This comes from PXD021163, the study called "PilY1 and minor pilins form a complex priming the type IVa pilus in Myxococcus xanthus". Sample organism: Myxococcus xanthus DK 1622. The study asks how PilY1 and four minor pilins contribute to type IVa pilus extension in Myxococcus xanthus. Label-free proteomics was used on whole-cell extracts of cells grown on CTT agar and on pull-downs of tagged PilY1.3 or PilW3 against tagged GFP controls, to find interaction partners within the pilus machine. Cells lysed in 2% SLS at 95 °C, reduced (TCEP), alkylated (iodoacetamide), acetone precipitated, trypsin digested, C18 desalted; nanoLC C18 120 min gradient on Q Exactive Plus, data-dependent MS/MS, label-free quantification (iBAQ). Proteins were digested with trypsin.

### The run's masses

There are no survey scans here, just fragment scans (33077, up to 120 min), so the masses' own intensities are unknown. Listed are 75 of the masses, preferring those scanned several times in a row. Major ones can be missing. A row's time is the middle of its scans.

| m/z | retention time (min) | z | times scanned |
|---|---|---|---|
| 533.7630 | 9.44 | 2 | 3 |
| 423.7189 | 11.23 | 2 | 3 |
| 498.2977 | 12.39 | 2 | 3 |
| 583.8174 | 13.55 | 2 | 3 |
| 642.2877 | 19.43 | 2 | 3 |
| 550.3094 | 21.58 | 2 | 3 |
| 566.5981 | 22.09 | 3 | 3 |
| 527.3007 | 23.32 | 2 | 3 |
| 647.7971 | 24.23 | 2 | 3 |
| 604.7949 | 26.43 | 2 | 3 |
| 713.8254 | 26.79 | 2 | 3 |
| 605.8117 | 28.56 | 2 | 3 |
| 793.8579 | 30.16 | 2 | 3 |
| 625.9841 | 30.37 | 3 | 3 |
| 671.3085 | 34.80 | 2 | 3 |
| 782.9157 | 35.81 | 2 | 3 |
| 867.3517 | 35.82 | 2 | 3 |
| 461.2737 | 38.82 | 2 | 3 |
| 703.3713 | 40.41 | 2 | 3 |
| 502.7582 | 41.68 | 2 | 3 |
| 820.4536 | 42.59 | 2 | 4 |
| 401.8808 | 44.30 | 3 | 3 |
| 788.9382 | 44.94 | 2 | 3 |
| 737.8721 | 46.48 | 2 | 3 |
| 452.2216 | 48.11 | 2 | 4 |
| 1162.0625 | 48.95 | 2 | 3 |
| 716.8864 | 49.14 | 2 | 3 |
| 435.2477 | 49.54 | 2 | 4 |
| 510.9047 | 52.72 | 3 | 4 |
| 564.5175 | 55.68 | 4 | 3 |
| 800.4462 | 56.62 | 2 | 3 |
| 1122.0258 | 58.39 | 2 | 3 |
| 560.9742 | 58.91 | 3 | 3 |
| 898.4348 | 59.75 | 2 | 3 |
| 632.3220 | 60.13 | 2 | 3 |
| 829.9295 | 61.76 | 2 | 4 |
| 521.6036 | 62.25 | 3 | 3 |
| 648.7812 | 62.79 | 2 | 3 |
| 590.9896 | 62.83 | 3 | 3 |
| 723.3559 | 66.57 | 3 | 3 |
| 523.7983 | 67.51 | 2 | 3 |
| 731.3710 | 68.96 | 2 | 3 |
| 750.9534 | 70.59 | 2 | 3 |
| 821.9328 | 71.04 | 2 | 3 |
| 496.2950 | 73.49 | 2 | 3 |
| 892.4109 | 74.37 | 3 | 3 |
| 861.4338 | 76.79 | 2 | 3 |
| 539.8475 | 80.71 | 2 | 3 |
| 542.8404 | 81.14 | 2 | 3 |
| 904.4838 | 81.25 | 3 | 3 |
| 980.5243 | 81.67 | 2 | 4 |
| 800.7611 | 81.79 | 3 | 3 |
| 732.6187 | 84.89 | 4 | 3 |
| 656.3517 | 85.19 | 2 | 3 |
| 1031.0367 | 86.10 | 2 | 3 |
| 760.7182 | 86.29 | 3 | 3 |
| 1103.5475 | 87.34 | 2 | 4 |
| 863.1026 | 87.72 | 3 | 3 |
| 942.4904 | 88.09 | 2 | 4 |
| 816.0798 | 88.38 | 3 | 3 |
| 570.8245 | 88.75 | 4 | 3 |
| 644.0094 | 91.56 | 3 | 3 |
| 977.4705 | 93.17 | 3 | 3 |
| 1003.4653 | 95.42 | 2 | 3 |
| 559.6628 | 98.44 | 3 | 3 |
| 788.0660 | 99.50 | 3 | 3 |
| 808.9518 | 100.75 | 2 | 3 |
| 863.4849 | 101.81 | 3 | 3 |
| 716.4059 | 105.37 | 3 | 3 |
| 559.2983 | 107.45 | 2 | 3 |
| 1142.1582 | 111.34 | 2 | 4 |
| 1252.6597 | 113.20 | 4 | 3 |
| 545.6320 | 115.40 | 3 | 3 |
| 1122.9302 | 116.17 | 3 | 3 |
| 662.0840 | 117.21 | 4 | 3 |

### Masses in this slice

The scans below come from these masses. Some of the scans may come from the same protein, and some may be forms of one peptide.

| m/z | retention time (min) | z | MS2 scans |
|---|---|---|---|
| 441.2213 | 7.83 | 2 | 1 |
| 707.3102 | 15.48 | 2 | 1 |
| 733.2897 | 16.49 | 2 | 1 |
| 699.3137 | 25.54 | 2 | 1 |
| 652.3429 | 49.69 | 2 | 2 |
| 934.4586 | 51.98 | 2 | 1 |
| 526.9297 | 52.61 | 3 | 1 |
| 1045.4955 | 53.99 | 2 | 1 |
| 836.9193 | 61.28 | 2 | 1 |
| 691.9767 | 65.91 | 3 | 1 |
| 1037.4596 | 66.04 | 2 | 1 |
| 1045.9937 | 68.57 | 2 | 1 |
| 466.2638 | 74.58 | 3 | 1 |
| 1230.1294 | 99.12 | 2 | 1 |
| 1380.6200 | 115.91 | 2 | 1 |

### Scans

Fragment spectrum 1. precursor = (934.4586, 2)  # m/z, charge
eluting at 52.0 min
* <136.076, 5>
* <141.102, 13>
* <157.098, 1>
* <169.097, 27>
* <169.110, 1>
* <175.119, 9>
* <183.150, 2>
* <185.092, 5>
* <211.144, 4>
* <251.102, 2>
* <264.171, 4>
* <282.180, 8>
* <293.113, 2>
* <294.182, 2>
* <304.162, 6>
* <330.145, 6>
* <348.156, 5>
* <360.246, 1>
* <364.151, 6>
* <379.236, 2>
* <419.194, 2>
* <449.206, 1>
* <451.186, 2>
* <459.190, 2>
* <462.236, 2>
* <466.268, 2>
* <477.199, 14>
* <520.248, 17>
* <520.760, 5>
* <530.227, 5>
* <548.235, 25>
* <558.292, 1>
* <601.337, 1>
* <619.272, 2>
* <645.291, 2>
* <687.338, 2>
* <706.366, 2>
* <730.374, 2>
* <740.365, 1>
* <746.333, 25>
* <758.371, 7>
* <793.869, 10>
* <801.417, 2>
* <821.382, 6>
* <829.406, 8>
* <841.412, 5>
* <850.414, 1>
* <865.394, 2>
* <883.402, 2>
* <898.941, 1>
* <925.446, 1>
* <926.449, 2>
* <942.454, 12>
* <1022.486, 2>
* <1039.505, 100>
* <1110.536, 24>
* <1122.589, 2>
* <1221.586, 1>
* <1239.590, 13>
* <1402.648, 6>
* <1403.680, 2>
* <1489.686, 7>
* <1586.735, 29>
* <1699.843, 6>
Peak identities: y1 +R = 175.119, y2 +E = 304.162, y6 = 746.333, y8 +PV = 942.454, y9 +P = 1039.505, y9 2+ = 520.248, y10 +A = 1110.536, y11 +E = 1239.590, y12 +Y = 1402.648, y13 +S = 1489.686, y14 +P = 1586.735, y14 2+ = 793.869, y15 +L = 1699.843, y15 2+ = 850.414, y16 2+ +P = 898.941, b2 +AP = 169.097, b3 +L = 282.180, b4 +P = 379.236, b5 +S = 466.268, b7 +YE = 758.371, b8 +A = 829.406, b9 +P = 926.449, b11 +PV = 1122.589, y9-NH3 = 1022.486, y11-H2O = 1221.586, y15-H2O 2+ = 841.412, b3-H2O = 264.171, b7-H2O = 740.365, a2 = 141.102, a7 = 730.374, a8 = 801.417, precursor-H2O 2+ = 925.446, PS-CO internal = 157.098, PL-CO internal = 183.150, PS internal = 185.092, PL internal = 211.144, SY internal = 251.102, YE internal = 293.113, PPV internal = 294.182, PSY-H2O internal = 330.145, PSY internal = 348.156, YEA internal = 364.151, SYEA internal = 451.186, PSYE internal = 477.199, PSYEA internal = 548.235, PLPSY internal = 558.292, PSYEAP internal = 645.291, PLPSYE internal = 687.338, immonium Y = 136.076
Peptide call: APLPSYEAPPVPESEER
How sure: 99%

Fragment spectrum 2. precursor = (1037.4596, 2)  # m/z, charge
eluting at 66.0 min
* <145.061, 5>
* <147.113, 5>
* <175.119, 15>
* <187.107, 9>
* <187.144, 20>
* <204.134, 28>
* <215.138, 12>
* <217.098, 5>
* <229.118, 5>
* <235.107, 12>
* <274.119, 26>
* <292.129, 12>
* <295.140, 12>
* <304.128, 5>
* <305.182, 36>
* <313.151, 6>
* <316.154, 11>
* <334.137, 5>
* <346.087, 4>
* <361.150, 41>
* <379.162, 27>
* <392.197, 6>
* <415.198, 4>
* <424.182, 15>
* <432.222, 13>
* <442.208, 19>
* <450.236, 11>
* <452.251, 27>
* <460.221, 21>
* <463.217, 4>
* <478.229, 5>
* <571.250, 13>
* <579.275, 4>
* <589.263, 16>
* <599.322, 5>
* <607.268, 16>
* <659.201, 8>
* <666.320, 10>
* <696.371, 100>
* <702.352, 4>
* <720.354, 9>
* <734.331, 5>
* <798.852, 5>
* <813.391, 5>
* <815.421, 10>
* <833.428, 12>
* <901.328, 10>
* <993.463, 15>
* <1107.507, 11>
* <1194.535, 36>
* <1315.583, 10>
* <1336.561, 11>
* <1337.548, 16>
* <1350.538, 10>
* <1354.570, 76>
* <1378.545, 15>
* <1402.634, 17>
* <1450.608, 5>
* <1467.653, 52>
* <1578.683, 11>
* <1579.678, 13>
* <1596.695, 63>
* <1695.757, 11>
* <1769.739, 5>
Peak identities: y1 +K = 147.113, y2 +G = 204.134, y3 +T = 305.182, y4 +F = 452.251, y5 +F = 599.322, y6 +P = 696.371, y7 +H = 833.428, y8 +C[Carbamidomethyl] = 993.463, y9 +N = 1107.507, y10 +S = 1194.535, y11 +C[Carbamidomethyl] = 1354.570, y12 +I = 1467.653, y12 2+ = 734.331, y13 +E = 1596.695, y13 2+ = 798.852, y14 +V = 1695.757, b2 +GS = 145.061, b3 +F = 292.129, b4 +S = 379.162, b5 +V = 478.229, b6 +E = 607.268, b7 +I = 720.354, b12 = 1378.545, b15 +PFF = 1769.739, y2-NH3 = 187.107, y7-H2O = 815.421, y11-H2O = 1336.561, y11-NH3 = 1337.548, y13-H2O = 1578.683, y13-NH3 = 1579.678, b3-H2O = 274.119, b4-H2O = 361.150, b5-H2O = 460.221, b6-H2O = 589.263, b7-H2O = 702.352, a5 = 450.236, a6 = 579.275, SF-H2O internal = 217.098, VE internal = 229.118, SF internal = 235.107, PFF internal = 392.197, FSVE internal = 463.217
Peptide call: GSFSVEIC[Carbamidomethyl]SNC[Carbamidomethyl]HPFFTGK
How sure: 99%

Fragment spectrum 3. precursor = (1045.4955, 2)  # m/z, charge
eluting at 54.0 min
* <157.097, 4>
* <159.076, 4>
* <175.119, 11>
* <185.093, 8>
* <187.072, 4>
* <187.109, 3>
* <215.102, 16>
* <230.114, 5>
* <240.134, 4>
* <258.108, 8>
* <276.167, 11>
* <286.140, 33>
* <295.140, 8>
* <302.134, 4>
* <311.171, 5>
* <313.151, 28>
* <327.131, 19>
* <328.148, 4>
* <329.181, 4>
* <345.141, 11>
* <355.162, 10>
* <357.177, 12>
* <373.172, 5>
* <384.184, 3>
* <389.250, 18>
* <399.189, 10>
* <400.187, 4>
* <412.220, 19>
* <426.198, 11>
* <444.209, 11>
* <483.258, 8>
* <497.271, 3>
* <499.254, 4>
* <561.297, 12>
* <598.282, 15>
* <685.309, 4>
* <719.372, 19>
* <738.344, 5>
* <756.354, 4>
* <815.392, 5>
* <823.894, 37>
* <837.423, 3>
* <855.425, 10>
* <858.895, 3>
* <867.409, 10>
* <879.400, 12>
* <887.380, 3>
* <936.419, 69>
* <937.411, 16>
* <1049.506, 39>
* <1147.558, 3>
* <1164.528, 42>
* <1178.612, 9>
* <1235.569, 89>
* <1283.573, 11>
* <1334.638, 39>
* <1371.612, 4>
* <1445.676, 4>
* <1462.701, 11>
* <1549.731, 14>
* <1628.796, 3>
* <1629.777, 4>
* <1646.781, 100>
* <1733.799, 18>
Peak identities: y1 +R = 175.119, y2 +T = 276.167, y3 +L = 389.250, y5 +GD = 561.297, y7 +GT = 719.372, y8 +C[Carbamidomethyl] = 879.400, y9 +G = 936.419, y10 +L = 1049.506, y11 +D = 1164.528, y12 +A = 1235.569, y13 +V = 1334.638, y14 +Q = 1462.701, y15 +S = 1549.731, y16 +P = 1646.781, y16 2+ = 823.894, y17 +S = 1733.799, y17 2+ = 867.409, b2 +VD = 215.102, b3 +A = 286.140, b4 +A = 357.177, b5 +S = 444.209, b8 +PSQ = 756.354, b9 +V = 855.425, b14 = 1371.612, y14-NH3 = 1445.676, y17-NH3 2+ = 858.895, b5-H2O = 426.198, b8-H2O = 738.344, a2 = 187.109, a4 = 329.181, SP-CO internal = 157.097, AS internal = 159.076, SP internal = 185.093, DA internal = 187.072, AAS internal = 230.114, DAA internal = 258.108, PSQ-H2O internal = 295.140, PSQ internal = 313.151, DAAS internal = 345.141, PSQV internal = 412.220, PSQVA internal = 483.258, PSQVAD internal = 598.282
Peptide call: VDAASPSQVADLGC[Carbamidomethyl]GTGDLTR
How sure: 99%
Probable second peptide in the scan: KPAEAPAATQAAAPSAGAAESPGEIEYDDFAK [z=3] - b5 = 497.271, y7 = 887.380, b13 = 1178.612, y11 = 1283.573

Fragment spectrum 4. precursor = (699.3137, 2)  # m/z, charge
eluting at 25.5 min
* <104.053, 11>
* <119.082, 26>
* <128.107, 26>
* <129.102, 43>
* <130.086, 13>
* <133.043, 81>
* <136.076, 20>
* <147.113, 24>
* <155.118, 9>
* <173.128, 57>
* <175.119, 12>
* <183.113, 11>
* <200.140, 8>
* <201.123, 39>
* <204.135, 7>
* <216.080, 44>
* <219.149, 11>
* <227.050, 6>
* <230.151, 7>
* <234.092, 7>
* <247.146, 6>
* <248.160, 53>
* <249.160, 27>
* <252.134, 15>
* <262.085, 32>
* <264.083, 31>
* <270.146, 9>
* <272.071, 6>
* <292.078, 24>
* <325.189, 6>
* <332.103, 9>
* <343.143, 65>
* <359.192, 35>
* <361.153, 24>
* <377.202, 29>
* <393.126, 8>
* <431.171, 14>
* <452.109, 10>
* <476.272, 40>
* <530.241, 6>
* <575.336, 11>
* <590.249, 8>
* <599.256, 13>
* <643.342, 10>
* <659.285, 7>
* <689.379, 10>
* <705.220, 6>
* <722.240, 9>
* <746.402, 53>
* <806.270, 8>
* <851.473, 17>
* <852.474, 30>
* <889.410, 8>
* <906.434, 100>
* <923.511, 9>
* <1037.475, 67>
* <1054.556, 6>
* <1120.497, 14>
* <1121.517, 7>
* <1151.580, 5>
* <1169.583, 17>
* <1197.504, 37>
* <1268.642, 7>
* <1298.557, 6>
Peak identities: y1 +K = 147.113, y2 +T = 248.160, y3 +E = 377.202, y4 +V = 476.272, y5 +V = 575.336, y6 +N = 689.379, y7 +G = 746.402, y8 +C[Carbamidomethyl] = 906.434, y9 +M = 1037.475, y10 +C[Carbamidomethyl] = 1197.504, y10 2+ = 599.256, y11 +T = 1298.557, b2 +VT = 201.123, b3 +C[Carbamidomethyl] = 361.153, y1-H2O = 129.102, y1-NH3 = 130.086, y2-H2O = 230.151, y3-H2O = 359.192, y8-NH3 = 889.410, y10-H2O 2+ = 590.249, b2-H2O = 183.113, b3-H2O = 343.143, a2 = 173.128, TC[Carbamidomethyl]-CO internal = 234.092, TC[Carbamidomethyl] internal = 262.085, C[Carbamidomethyl]M-CO internal = 264.083, C[Carbamidomethyl]M internal = 292.078, C[Carbamidomethyl]GN internal = 332.103, TC[Carbamidomethyl]M internal = 393.126, C[Carbamidomethyl]GNV internal = 431.171, C[Carbamidomethyl]MC[Carbamidomethyl] internal = 452.109, immonium M = 104.053, immonium C(cam) = 133.043
Peptide call: VTC[Carbamidomethyl]MC[Carbamidomethyl]GNVVETK
How sure: 99%

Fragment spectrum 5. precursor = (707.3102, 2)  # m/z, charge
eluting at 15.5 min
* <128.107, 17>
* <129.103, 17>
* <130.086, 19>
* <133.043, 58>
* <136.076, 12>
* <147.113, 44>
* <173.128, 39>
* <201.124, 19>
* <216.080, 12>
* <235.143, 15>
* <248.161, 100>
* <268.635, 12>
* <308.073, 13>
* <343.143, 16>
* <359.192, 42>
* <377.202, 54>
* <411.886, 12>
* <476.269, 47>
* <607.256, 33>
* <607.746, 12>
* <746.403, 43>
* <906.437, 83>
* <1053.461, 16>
Compared with scan 4, this peptide measures about 15.99 Da heavier. Shared peaks include that scan's b2, y1, y2, y3, y4, y7 and y8. Shifted by that mass, divided by the ion's charge: that scan's y9 to 1053.461, y10 2+ to 607.256.
Peak identities: y1 +K = 147.113, y2 +T = 248.161, y3 +E = 377.202, y4 +V = 476.269, y7 +GNV = 746.403, y8 +C[Carbamidomethyl] = 906.437, y9 +M[Oxidation] = 1053.461, y10 2+ +C[Carbamidomethyl] = 607.256, b2 +VT = 201.124, y1-H2O = 129.103, y1-NH3 = 130.086, y3-H2O = 359.192, b3-H2O = 343.143, a2 = 173.128, C[Carbamidomethyl]M[Oxidation] internal = 308.073, immonium C(cam) = 133.043
Peptide call: VTC[Carbamidomethyl]M[Oxidation]C[Carbamidomethyl]GNVVETK
How sure: 99%

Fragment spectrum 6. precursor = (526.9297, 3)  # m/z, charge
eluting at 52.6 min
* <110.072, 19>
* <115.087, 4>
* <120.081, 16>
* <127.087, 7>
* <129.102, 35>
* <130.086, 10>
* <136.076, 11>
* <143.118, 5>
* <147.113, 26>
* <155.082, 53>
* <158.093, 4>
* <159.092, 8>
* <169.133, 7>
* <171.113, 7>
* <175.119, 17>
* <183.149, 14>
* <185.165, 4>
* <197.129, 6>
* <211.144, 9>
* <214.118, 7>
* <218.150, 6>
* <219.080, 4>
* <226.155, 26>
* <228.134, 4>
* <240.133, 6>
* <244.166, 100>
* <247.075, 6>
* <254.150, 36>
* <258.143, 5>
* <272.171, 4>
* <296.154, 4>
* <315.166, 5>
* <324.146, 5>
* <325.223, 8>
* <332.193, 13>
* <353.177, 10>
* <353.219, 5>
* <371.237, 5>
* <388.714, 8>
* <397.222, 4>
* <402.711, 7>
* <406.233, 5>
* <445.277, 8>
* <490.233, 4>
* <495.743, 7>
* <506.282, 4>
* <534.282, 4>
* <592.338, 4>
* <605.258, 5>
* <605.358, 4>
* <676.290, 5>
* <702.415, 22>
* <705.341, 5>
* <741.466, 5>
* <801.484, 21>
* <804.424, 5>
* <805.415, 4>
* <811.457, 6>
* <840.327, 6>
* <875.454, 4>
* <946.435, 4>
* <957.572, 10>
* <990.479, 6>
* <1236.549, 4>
Peak identities: y1 +K = 147.113, y2 +P = 244.166, y4 +MD = 490.233, y5 +D = 605.258, y9 = 946.435, b2 +VP = 197.129, b7 2+ = 402.711, y1-H2O = 129.102, y1-NH3 = 130.086, y2-H2O = 226.155, a2 = 169.133, PLW internal = 397.222, PLWH internal = 534.282, immonium H = 110.072, immonium W = 159.092
Peptide call: VPLWHGNVADMDPK
How sure: 99%

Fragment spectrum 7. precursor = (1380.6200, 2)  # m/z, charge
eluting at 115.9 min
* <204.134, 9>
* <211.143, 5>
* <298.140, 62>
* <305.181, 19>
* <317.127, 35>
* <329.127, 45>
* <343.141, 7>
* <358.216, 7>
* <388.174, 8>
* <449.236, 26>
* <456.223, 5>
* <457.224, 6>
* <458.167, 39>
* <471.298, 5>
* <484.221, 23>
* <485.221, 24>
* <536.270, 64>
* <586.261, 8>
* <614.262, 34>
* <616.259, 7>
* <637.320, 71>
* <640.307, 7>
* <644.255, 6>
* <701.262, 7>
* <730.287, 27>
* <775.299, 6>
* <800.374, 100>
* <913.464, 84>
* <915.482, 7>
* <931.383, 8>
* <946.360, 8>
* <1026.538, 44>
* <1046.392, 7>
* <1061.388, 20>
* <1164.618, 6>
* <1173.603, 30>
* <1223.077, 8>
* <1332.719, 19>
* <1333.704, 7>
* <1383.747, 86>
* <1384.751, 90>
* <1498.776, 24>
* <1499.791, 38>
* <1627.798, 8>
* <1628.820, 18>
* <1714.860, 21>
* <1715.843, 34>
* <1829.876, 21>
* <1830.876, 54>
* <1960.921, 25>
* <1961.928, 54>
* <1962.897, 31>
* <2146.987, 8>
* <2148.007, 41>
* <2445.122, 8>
Peak identities: y2 +GK = 204.134, y3 +T = 305.181, y5 +GS = 449.236, y6 +S = 536.270, y7 +T = 637.320, y8 +Y = 800.374, y9 +L = 913.464, y10 +I = 1026.538, y11 +F = 1173.603, y13 +PL = 1383.747, y14 +D = 1498.776, y15 +E = 1627.798, y16 +S = 1714.860, y17 +D = 1829.876, y19 +WM = 2146.987, b3 +GVC[Carbamidomethyl] = 317.127, b5 +PA = 485.221, b6 +E = 614.262, b8 +WM = 931.383, b9 +D = 1046.392, b17 = 1960.921, a5 = 457.224, a6 = 586.261, PL internal = 211.143, PAE internal = 298.140, C[Carbamidomethyl]PA internal = 329.127, C[Carbamidomethyl]PAE internal = 458.167, PLFI internal = 471.298, PAEW internal = 484.221, PAEWMD internal = 730.287, y13 isotope = 1384.751, y14 isotope = 1499.791, b17 isotope = 1961.928
Peptide call: GVC[Carbamidomethyl]PAEWMDSEDPLFILYTSGSTGK
How sure: 90%

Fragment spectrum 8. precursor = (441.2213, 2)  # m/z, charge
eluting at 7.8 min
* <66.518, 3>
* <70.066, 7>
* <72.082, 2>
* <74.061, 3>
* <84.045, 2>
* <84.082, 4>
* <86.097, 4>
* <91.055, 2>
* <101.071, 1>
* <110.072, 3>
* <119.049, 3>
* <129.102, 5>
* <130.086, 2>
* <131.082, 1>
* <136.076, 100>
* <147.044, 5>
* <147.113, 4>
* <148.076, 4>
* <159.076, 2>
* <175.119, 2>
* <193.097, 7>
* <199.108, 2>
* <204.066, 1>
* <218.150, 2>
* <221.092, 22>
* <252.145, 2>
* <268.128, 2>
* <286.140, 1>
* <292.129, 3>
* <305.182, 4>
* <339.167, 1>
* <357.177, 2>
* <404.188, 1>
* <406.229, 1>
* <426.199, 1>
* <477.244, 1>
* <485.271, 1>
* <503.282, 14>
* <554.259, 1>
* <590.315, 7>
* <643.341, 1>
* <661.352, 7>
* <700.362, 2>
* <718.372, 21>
Peak identities: y1 +K = 147.113, y2 +A = 218.150, y3 +S = 305.182, y4 +T = 406.229, y5 +P = 503.282, y5 2+ = 252.145, y6 +S = 590.315, y7 +A = 661.352, y8 +G = 718.372, b2 +YG = 221.092, b3 +A = 292.129, y1-H2O = 129.102, y1-NH3 = 130.086, y5-H2O = 485.271, y7-H2O = 643.341, y8-H2O = 700.362, a2 = 193.097, AS-CO internal = 131.082, AS internal = 159.076, PT internal = 199.108, SPT-H2O internal = 268.128, SPT internal = 286.140, ASPT internal = 357.177, immonium P = 70.066, immonium T = 74.061, immonium K-NH3 = 84.082, immonium Y = 136.076
Peptide call: YGASPTSAK
How sure: 99%

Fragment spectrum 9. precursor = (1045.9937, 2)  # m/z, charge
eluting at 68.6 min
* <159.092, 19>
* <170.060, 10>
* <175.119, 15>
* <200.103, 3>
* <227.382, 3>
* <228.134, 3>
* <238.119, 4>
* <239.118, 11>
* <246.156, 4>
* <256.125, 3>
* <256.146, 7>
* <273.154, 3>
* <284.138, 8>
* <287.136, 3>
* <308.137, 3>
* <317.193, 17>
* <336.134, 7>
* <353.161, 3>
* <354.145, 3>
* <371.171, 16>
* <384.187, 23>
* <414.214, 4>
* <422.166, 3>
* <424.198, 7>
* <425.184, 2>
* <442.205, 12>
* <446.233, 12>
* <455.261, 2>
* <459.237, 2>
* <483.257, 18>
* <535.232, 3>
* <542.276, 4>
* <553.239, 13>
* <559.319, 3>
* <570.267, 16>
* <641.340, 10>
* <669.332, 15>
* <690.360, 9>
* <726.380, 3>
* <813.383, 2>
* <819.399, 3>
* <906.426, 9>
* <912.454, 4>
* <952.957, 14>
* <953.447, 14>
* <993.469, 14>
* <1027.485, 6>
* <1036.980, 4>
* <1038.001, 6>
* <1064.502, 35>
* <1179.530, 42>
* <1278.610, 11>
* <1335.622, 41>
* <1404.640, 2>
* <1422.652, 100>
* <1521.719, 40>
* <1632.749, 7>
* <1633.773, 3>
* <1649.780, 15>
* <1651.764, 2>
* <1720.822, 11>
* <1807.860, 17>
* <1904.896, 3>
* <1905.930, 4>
Peak identities: y1 +R = 175.119, y2 +A = 246.156, y3 +A = 317.193, y4 +E = 446.233, y5 +I = 559.319, y6 +M = 690.360, y7 +E = 819.399, y8 +S = 906.426, y9 +S = 993.469, y10 +A = 1064.502, y11 +D = 1179.530, y12 +V = 1278.610, y13 +G = 1335.622, y14 +S = 1422.652, y15 +V = 1521.719, y16 +Q = 1649.780, y17 +A = 1720.822, y18 +S = 1807.860, y19 +P = 1904.896, y19 2+ = 952.957, b2 +WP = 284.138, b3 +S = 371.171, b4 +A = 442.205, b5 +Q = 570.267, b6 +V = 669.332, b8 +SG = 813.383, b9 +V = 912.454, b10 +D = 1027.485, y14-H2O = 1404.640, y16-NH3 = 1632.749, b3-H2O = 353.161, b4-H2O = 424.198, b5-NH3 = 553.239, a2 = 256.146, a4 = 414.214, a5 = 542.276, a6 = 641.340, precursor-H2O 2+ = 1036.980, AQ internal = 200.103, QV internal = 228.134, SAQ internal = 287.136, PSAQ internal = 384.187, PSAQV internal = 483.257, immonium W = 159.092
Peptide call: WPSAQVSGVDASSEMIEAAR
How sure: 99%

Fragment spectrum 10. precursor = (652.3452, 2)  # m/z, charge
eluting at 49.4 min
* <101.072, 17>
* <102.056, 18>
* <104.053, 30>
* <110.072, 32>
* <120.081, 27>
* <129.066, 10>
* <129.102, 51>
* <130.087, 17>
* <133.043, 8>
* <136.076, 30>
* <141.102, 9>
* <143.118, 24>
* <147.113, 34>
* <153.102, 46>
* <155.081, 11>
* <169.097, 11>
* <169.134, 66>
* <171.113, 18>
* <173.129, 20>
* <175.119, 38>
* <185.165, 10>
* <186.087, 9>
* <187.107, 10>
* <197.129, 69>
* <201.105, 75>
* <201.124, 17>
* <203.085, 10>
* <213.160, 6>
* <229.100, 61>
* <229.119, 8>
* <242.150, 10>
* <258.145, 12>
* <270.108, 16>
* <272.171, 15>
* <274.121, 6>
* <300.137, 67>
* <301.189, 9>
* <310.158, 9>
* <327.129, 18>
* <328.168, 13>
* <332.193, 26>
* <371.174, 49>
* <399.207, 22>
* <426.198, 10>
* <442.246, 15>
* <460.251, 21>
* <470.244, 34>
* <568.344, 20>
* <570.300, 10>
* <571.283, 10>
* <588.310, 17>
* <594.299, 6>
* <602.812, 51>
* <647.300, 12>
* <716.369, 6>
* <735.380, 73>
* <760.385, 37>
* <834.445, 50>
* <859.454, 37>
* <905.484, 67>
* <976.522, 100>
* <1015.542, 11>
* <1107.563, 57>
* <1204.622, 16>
Peak identities: y1 +K = 147.113, y3 +GQ = 332.193, y4 +Q = 460.251, y5 +Q = 588.310, y6 +F = 735.380, y7 +V = 834.445, y8 +A = 905.484, y9 +A = 976.522, y10 +M = 1107.563, y11 +P = 1204.622, y11 2+ = 602.812, b2 +VP = 197.129, b3 +M = 328.168, b4 +A = 399.207, b5 +A = 470.244, y1-H2O = 129.102, y1-NH3 = 130.087, y2-NH3 = 258.145, y5-NH3 = 571.283, y11-NH3 2+ = 594.299, b3-H2O = 310.158, a2 = 169.134, a5 = 442.246, AV-CO internal = 143.118, AV internal = 171.113, QG internal = 186.087, PM-CO internal = 201.105, MA internal = 203.085, PM internal = 229.100, AAV internal = 242.150, MAA internal = 274.121, PMA internal = 300.137, PMAA internal = 371.174, immonium Q = 101.072, immonium M = 104.053, immonium F = 120.081
Peptide call: VPMAAVFQQGQK
How sure: 99%

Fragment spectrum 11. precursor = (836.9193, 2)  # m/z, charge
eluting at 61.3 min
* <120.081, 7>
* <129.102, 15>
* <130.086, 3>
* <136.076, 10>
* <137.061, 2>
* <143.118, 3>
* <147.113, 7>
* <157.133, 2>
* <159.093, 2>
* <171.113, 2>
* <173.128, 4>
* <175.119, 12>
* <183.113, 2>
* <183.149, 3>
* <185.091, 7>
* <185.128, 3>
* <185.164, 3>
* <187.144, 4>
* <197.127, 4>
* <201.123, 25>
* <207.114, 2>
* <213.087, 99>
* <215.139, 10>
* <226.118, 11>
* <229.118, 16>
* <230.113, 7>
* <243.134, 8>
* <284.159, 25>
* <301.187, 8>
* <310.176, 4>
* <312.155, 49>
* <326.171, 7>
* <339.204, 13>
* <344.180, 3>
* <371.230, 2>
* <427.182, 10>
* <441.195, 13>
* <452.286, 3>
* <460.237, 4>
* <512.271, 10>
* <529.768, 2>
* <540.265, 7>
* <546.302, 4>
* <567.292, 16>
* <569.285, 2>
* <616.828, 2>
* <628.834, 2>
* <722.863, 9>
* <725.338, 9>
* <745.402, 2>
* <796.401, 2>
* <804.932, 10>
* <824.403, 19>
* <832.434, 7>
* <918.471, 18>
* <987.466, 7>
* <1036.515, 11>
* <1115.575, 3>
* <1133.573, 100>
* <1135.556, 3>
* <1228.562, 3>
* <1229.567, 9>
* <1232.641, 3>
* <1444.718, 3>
Peak identities: y1 +K = 147.113, y2 +Y = 310.176, y4 +HV = 546.302, y6 +AQ = 745.402, y7 +S = 832.434, y9 +GF = 1036.515, y10 +P = 1133.573, y10 2+ = 567.292, y11 +V = 1232.641, y11 2+ = 616.828, y13 +PD = 1444.718, y13 2+ = 722.863, b2 +DL = 229.118, b3 +P = 326.171, b4 +D = 441.195, b5 +V = 540.265, y1-H2O = 129.102, y1-NH3 = 130.086, y10-H2O = 1115.575, a2 = 201.123, a5 = 512.271, PDV internal = 312.155, immonium F = 120.081, immonium Y = 136.076
Peptide call: DLPDVPGFSAQHVYK
How sure: 99%

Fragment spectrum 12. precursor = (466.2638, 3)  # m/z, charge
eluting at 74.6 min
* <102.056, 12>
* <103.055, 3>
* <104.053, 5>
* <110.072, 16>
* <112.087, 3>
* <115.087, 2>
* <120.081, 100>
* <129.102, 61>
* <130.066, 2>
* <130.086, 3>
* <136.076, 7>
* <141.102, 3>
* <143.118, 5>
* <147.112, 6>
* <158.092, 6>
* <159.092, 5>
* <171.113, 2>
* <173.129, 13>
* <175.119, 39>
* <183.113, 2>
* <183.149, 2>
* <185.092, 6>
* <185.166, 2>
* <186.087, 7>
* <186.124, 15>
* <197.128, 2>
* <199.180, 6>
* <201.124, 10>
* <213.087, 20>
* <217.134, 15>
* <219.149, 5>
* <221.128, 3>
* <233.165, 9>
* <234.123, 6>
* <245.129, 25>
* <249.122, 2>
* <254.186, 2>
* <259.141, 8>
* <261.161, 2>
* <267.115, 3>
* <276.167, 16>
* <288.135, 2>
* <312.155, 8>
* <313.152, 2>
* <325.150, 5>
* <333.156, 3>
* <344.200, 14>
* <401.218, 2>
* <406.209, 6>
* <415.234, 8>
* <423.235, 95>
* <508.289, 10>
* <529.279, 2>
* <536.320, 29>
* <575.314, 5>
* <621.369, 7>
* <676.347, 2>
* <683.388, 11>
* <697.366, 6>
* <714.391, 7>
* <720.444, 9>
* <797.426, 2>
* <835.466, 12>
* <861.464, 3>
Peak identities: y1 +R = 175.119, y2 +T = 276.167, y3 +F = 423.235, y4 +I = 536.320, y5 +F = 683.388, y6 +N = 797.426, b2 +GK = 186.124, b7 = 714.391, b8 +F = 861.464, y1-NH3 = 158.092, y2-NH3 = 259.141, y3-NH3 = 406.209, b7-NH3 = 697.366, VA-CO internal = 143.118, VA internal = 171.113, AN internal = 186.087, PF-CO internal = 217.134, FT-CO internal = 221.128, FI-CO internal = 233.165, PF internal = 245.129, FT internal = 249.122, FI internal = 261.161, ANF internal = 333.156, PFV internal = 344.200, PFVA internal = 415.234, PFVAN internal = 529.279, PFVANF internal = 676.347, immonium R-NH3 = 112.087, immonium F = 120.081
Peptide call: GKPFVANFIFTR
How sure: 99%

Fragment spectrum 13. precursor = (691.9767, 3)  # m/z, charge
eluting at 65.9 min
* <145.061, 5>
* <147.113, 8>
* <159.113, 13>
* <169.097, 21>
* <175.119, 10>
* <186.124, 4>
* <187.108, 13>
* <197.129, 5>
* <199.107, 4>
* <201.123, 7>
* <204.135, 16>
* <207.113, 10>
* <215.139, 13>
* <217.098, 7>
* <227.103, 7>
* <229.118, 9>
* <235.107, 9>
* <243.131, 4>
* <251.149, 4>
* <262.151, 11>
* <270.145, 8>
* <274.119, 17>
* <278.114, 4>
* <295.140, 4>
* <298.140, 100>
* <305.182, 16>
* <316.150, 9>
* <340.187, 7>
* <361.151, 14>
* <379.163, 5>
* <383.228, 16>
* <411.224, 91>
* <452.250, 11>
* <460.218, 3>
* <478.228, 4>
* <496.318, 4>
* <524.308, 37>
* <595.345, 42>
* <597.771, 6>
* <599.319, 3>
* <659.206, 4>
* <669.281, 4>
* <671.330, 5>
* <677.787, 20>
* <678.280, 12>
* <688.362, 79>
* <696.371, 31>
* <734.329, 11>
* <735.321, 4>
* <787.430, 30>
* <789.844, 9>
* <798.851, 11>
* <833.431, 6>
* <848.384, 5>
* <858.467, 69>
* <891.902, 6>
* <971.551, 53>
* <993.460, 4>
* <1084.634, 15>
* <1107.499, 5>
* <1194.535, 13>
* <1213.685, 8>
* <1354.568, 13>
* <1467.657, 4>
Same neutral mass as scan 2, at another charge and at about the same time. Recurring here: scan 2's y7, y8, y9, y10, y11, y12, y12 2+ and y13 2+.
Peak identities: y1 +K = 147.113, y2 +G = 204.135, y3 +T = 305.182, y4 +F = 452.250, y5 +F = 599.319, y6 +P = 696.371, y7 +H = 833.431, y8 +C[Carbamidomethyl] = 993.460, y9 +N = 1107.499, y10 +S = 1194.535, y10 2+ = 597.771, y11 +C[Carbamidomethyl] = 1354.568, y11 2+ = 677.787, y12 +I = 1467.657, y12 2+ = 734.329, y13 2+ +E = 798.851, y14 2+ +V = 848.384, y15 2+ +S = 891.902, b2 +GS = 145.061, b4 +FS = 379.163, b5 +V = 478.228, y2-H2O = 186.124, y2-NH3 = 187.108, y11-NH3 2+ = 669.281, y13-H2O 2+ = 789.844, b3-H2O = 274.119, b4-H2O = 361.151, b5-H2O = 460.218, SVE-H2O internal = 298.140, SVE internal = 316.150
Peptide call: GSFSVEIC[Carbamidomethyl]SNC[Carbamidomethyl]HPFFTGK
How sure: 99%

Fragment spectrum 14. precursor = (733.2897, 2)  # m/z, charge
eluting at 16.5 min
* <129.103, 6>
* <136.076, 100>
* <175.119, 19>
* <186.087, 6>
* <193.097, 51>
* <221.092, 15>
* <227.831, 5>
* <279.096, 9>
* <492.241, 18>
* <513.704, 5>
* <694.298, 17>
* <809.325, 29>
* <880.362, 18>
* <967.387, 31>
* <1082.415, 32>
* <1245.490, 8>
Peak identities: y1 +R = 175.119, y4 +STE = 492.241, y6 +SD = 694.298, y7 +D = 809.325, y8 +A = 880.362, y9 +S = 967.387, y10 +D = 1082.415, y11 +Y = 1245.490, b2 +GY = 221.092, a2 = 193.097, YD internal = 279.096, immonium Y = 136.076
Peptide call: GYYDSADSDSTER
How sure: 99%

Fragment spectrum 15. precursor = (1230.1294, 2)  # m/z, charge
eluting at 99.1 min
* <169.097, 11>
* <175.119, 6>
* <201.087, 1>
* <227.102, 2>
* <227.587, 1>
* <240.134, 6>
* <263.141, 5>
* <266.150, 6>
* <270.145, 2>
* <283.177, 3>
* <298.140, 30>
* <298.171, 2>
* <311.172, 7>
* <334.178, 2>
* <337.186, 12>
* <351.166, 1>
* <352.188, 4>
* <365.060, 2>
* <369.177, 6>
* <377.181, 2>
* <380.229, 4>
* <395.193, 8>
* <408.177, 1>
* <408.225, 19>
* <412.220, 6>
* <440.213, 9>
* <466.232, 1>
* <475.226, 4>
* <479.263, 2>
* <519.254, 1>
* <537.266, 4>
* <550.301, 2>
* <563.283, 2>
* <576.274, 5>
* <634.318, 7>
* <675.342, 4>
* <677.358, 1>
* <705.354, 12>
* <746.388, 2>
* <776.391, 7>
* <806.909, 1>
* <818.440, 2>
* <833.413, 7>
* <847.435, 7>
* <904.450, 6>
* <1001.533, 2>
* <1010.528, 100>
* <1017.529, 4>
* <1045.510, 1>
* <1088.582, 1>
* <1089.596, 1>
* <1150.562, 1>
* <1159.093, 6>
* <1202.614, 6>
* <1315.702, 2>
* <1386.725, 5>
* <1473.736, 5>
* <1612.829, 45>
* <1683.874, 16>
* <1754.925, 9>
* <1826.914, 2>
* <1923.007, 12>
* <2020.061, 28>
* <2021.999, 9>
Peak identities: y1 +R = 175.119, y5 = 475.226, y6 +T = 576.274, y7 +V = 675.342, y8 +A = 746.388, y9 +S = 833.413, y10 +A = 904.450, y11 +L = 1017.529, y12 +A = 1088.582, y13 +N = 1202.614, y14 +L = 1315.702, y15 +A = 1386.725, y17 +PE = 1612.829, y17 2+ = 806.909, y18 +A = 1683.874, y19 +A = 1754.925, y21 +PA = 1923.007, y22 +P = 2020.061, y22 2+ = 1010.528, y25 2+ +PAE = 1159.093, b3 +AAP = 240.134, b4 +A = 311.172, b5 +E = 440.213, b6 +P = 537.266, b7 +P = 634.318, b8 +A = 705.354, b9 +A = 776.391, b10 +A = 847.435, y22-H2O 2+ = 1001.533, y25-NH3 2+ = 1150.562, b6-H2O = 519.254, a4 = 283.177, a5 = 412.220, a8 = 677.358, AP internal = 169.097, AE internal = 201.087, EP internal = 227.102, PPA internal = 266.150, PAE internal = 298.140, PPAA internal = 337.186, APAE internal = 369.177, PAEP internal = 395.193, PPAAA internal = 408.225, PAEPPA internal = 563.283
Peptide call: AAPAEPPAAAPEALNALASAVTGGGER
How sure: 99%

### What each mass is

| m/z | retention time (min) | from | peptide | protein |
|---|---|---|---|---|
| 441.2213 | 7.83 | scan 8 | YGASPTSAK | rpmE |
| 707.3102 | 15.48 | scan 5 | VTC[Carbamidomethyl]M[Oxidation]C[Carbamidomethyl]GNVVETK | rpmE |
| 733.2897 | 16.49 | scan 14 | GYYDSADSDSTER | SCO1/SenC family protein (Q1CVS8) |
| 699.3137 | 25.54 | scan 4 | VTC[Carbamidomethyl]MC[Carbamidomethyl]GNVVETK | rpmE |
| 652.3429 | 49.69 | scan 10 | VPMAAVFQQGQK | Uncharacterized protein (Q1DG29) |
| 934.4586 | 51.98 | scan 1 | APLPSYEAPPVPESEER | Uncharacterized protein (Q1DG29) |
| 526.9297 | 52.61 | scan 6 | VPLWHGNVADMDPK | Uncharacterized protein (Q1DG29) |
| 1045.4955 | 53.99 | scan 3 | VDAASPSQVADLGC[Carbamidomethyl]GTGDLTR | tam |
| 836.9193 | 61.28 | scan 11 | DLPDVPGFSAQHVYK | Uncharacterized protein (Q1DG29) |
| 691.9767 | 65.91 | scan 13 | GSFSVEIC[Carbamidomethyl]SNC[Carbamidomethyl]HPFFTGK | rpmE |
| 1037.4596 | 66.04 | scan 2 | GSFSVEIC[Carbamidomethyl]SNC[Carbamidomethyl]HPFFTGK | rpmE |
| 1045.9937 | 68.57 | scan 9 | WPSAQVSGVDASSEMIEAAR | tam |
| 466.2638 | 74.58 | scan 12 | GKPFVANFIFTR | SCO1/SenC family protein (Q1CVS8) |
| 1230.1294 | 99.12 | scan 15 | AAPAEPPAAAPEALNALASAVTGGGER | Uncharacterized protein (Q1D956) |
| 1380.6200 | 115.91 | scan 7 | GVC[Carbamidomethyl]PAEWMDSEDPLFILYTSGSTGK | acsA |

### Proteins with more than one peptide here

- Scans 1, 6, 10 and 11: 4 peptides of Uncharacterized protein (MXAN_0111, Q1DG29). These scans cover residues 43-59, 297-311 and 328-353 of its 443 residues.
- Scans 2, 4, 5, 8 and 13: 3 peptides of Large ribosomal subunit protein bL31 (rpmE, Q1D230). These scans cover residues 14-25, 29-46 and 63-71 of its 73 residues.
- Scans 3 and 9: 2 peptides of Trans-aconitate methyltransferase (tam, Q1CXU7). These scans cover residues 25-45 and 51-70 of its 255 residues.
- Scans 12 and 14: 2 peptides of SCO1/SenC family protein (MXAN_7388, Q1CVS8). These scans cover residues 113-124 and 234-246 of its 259 residues.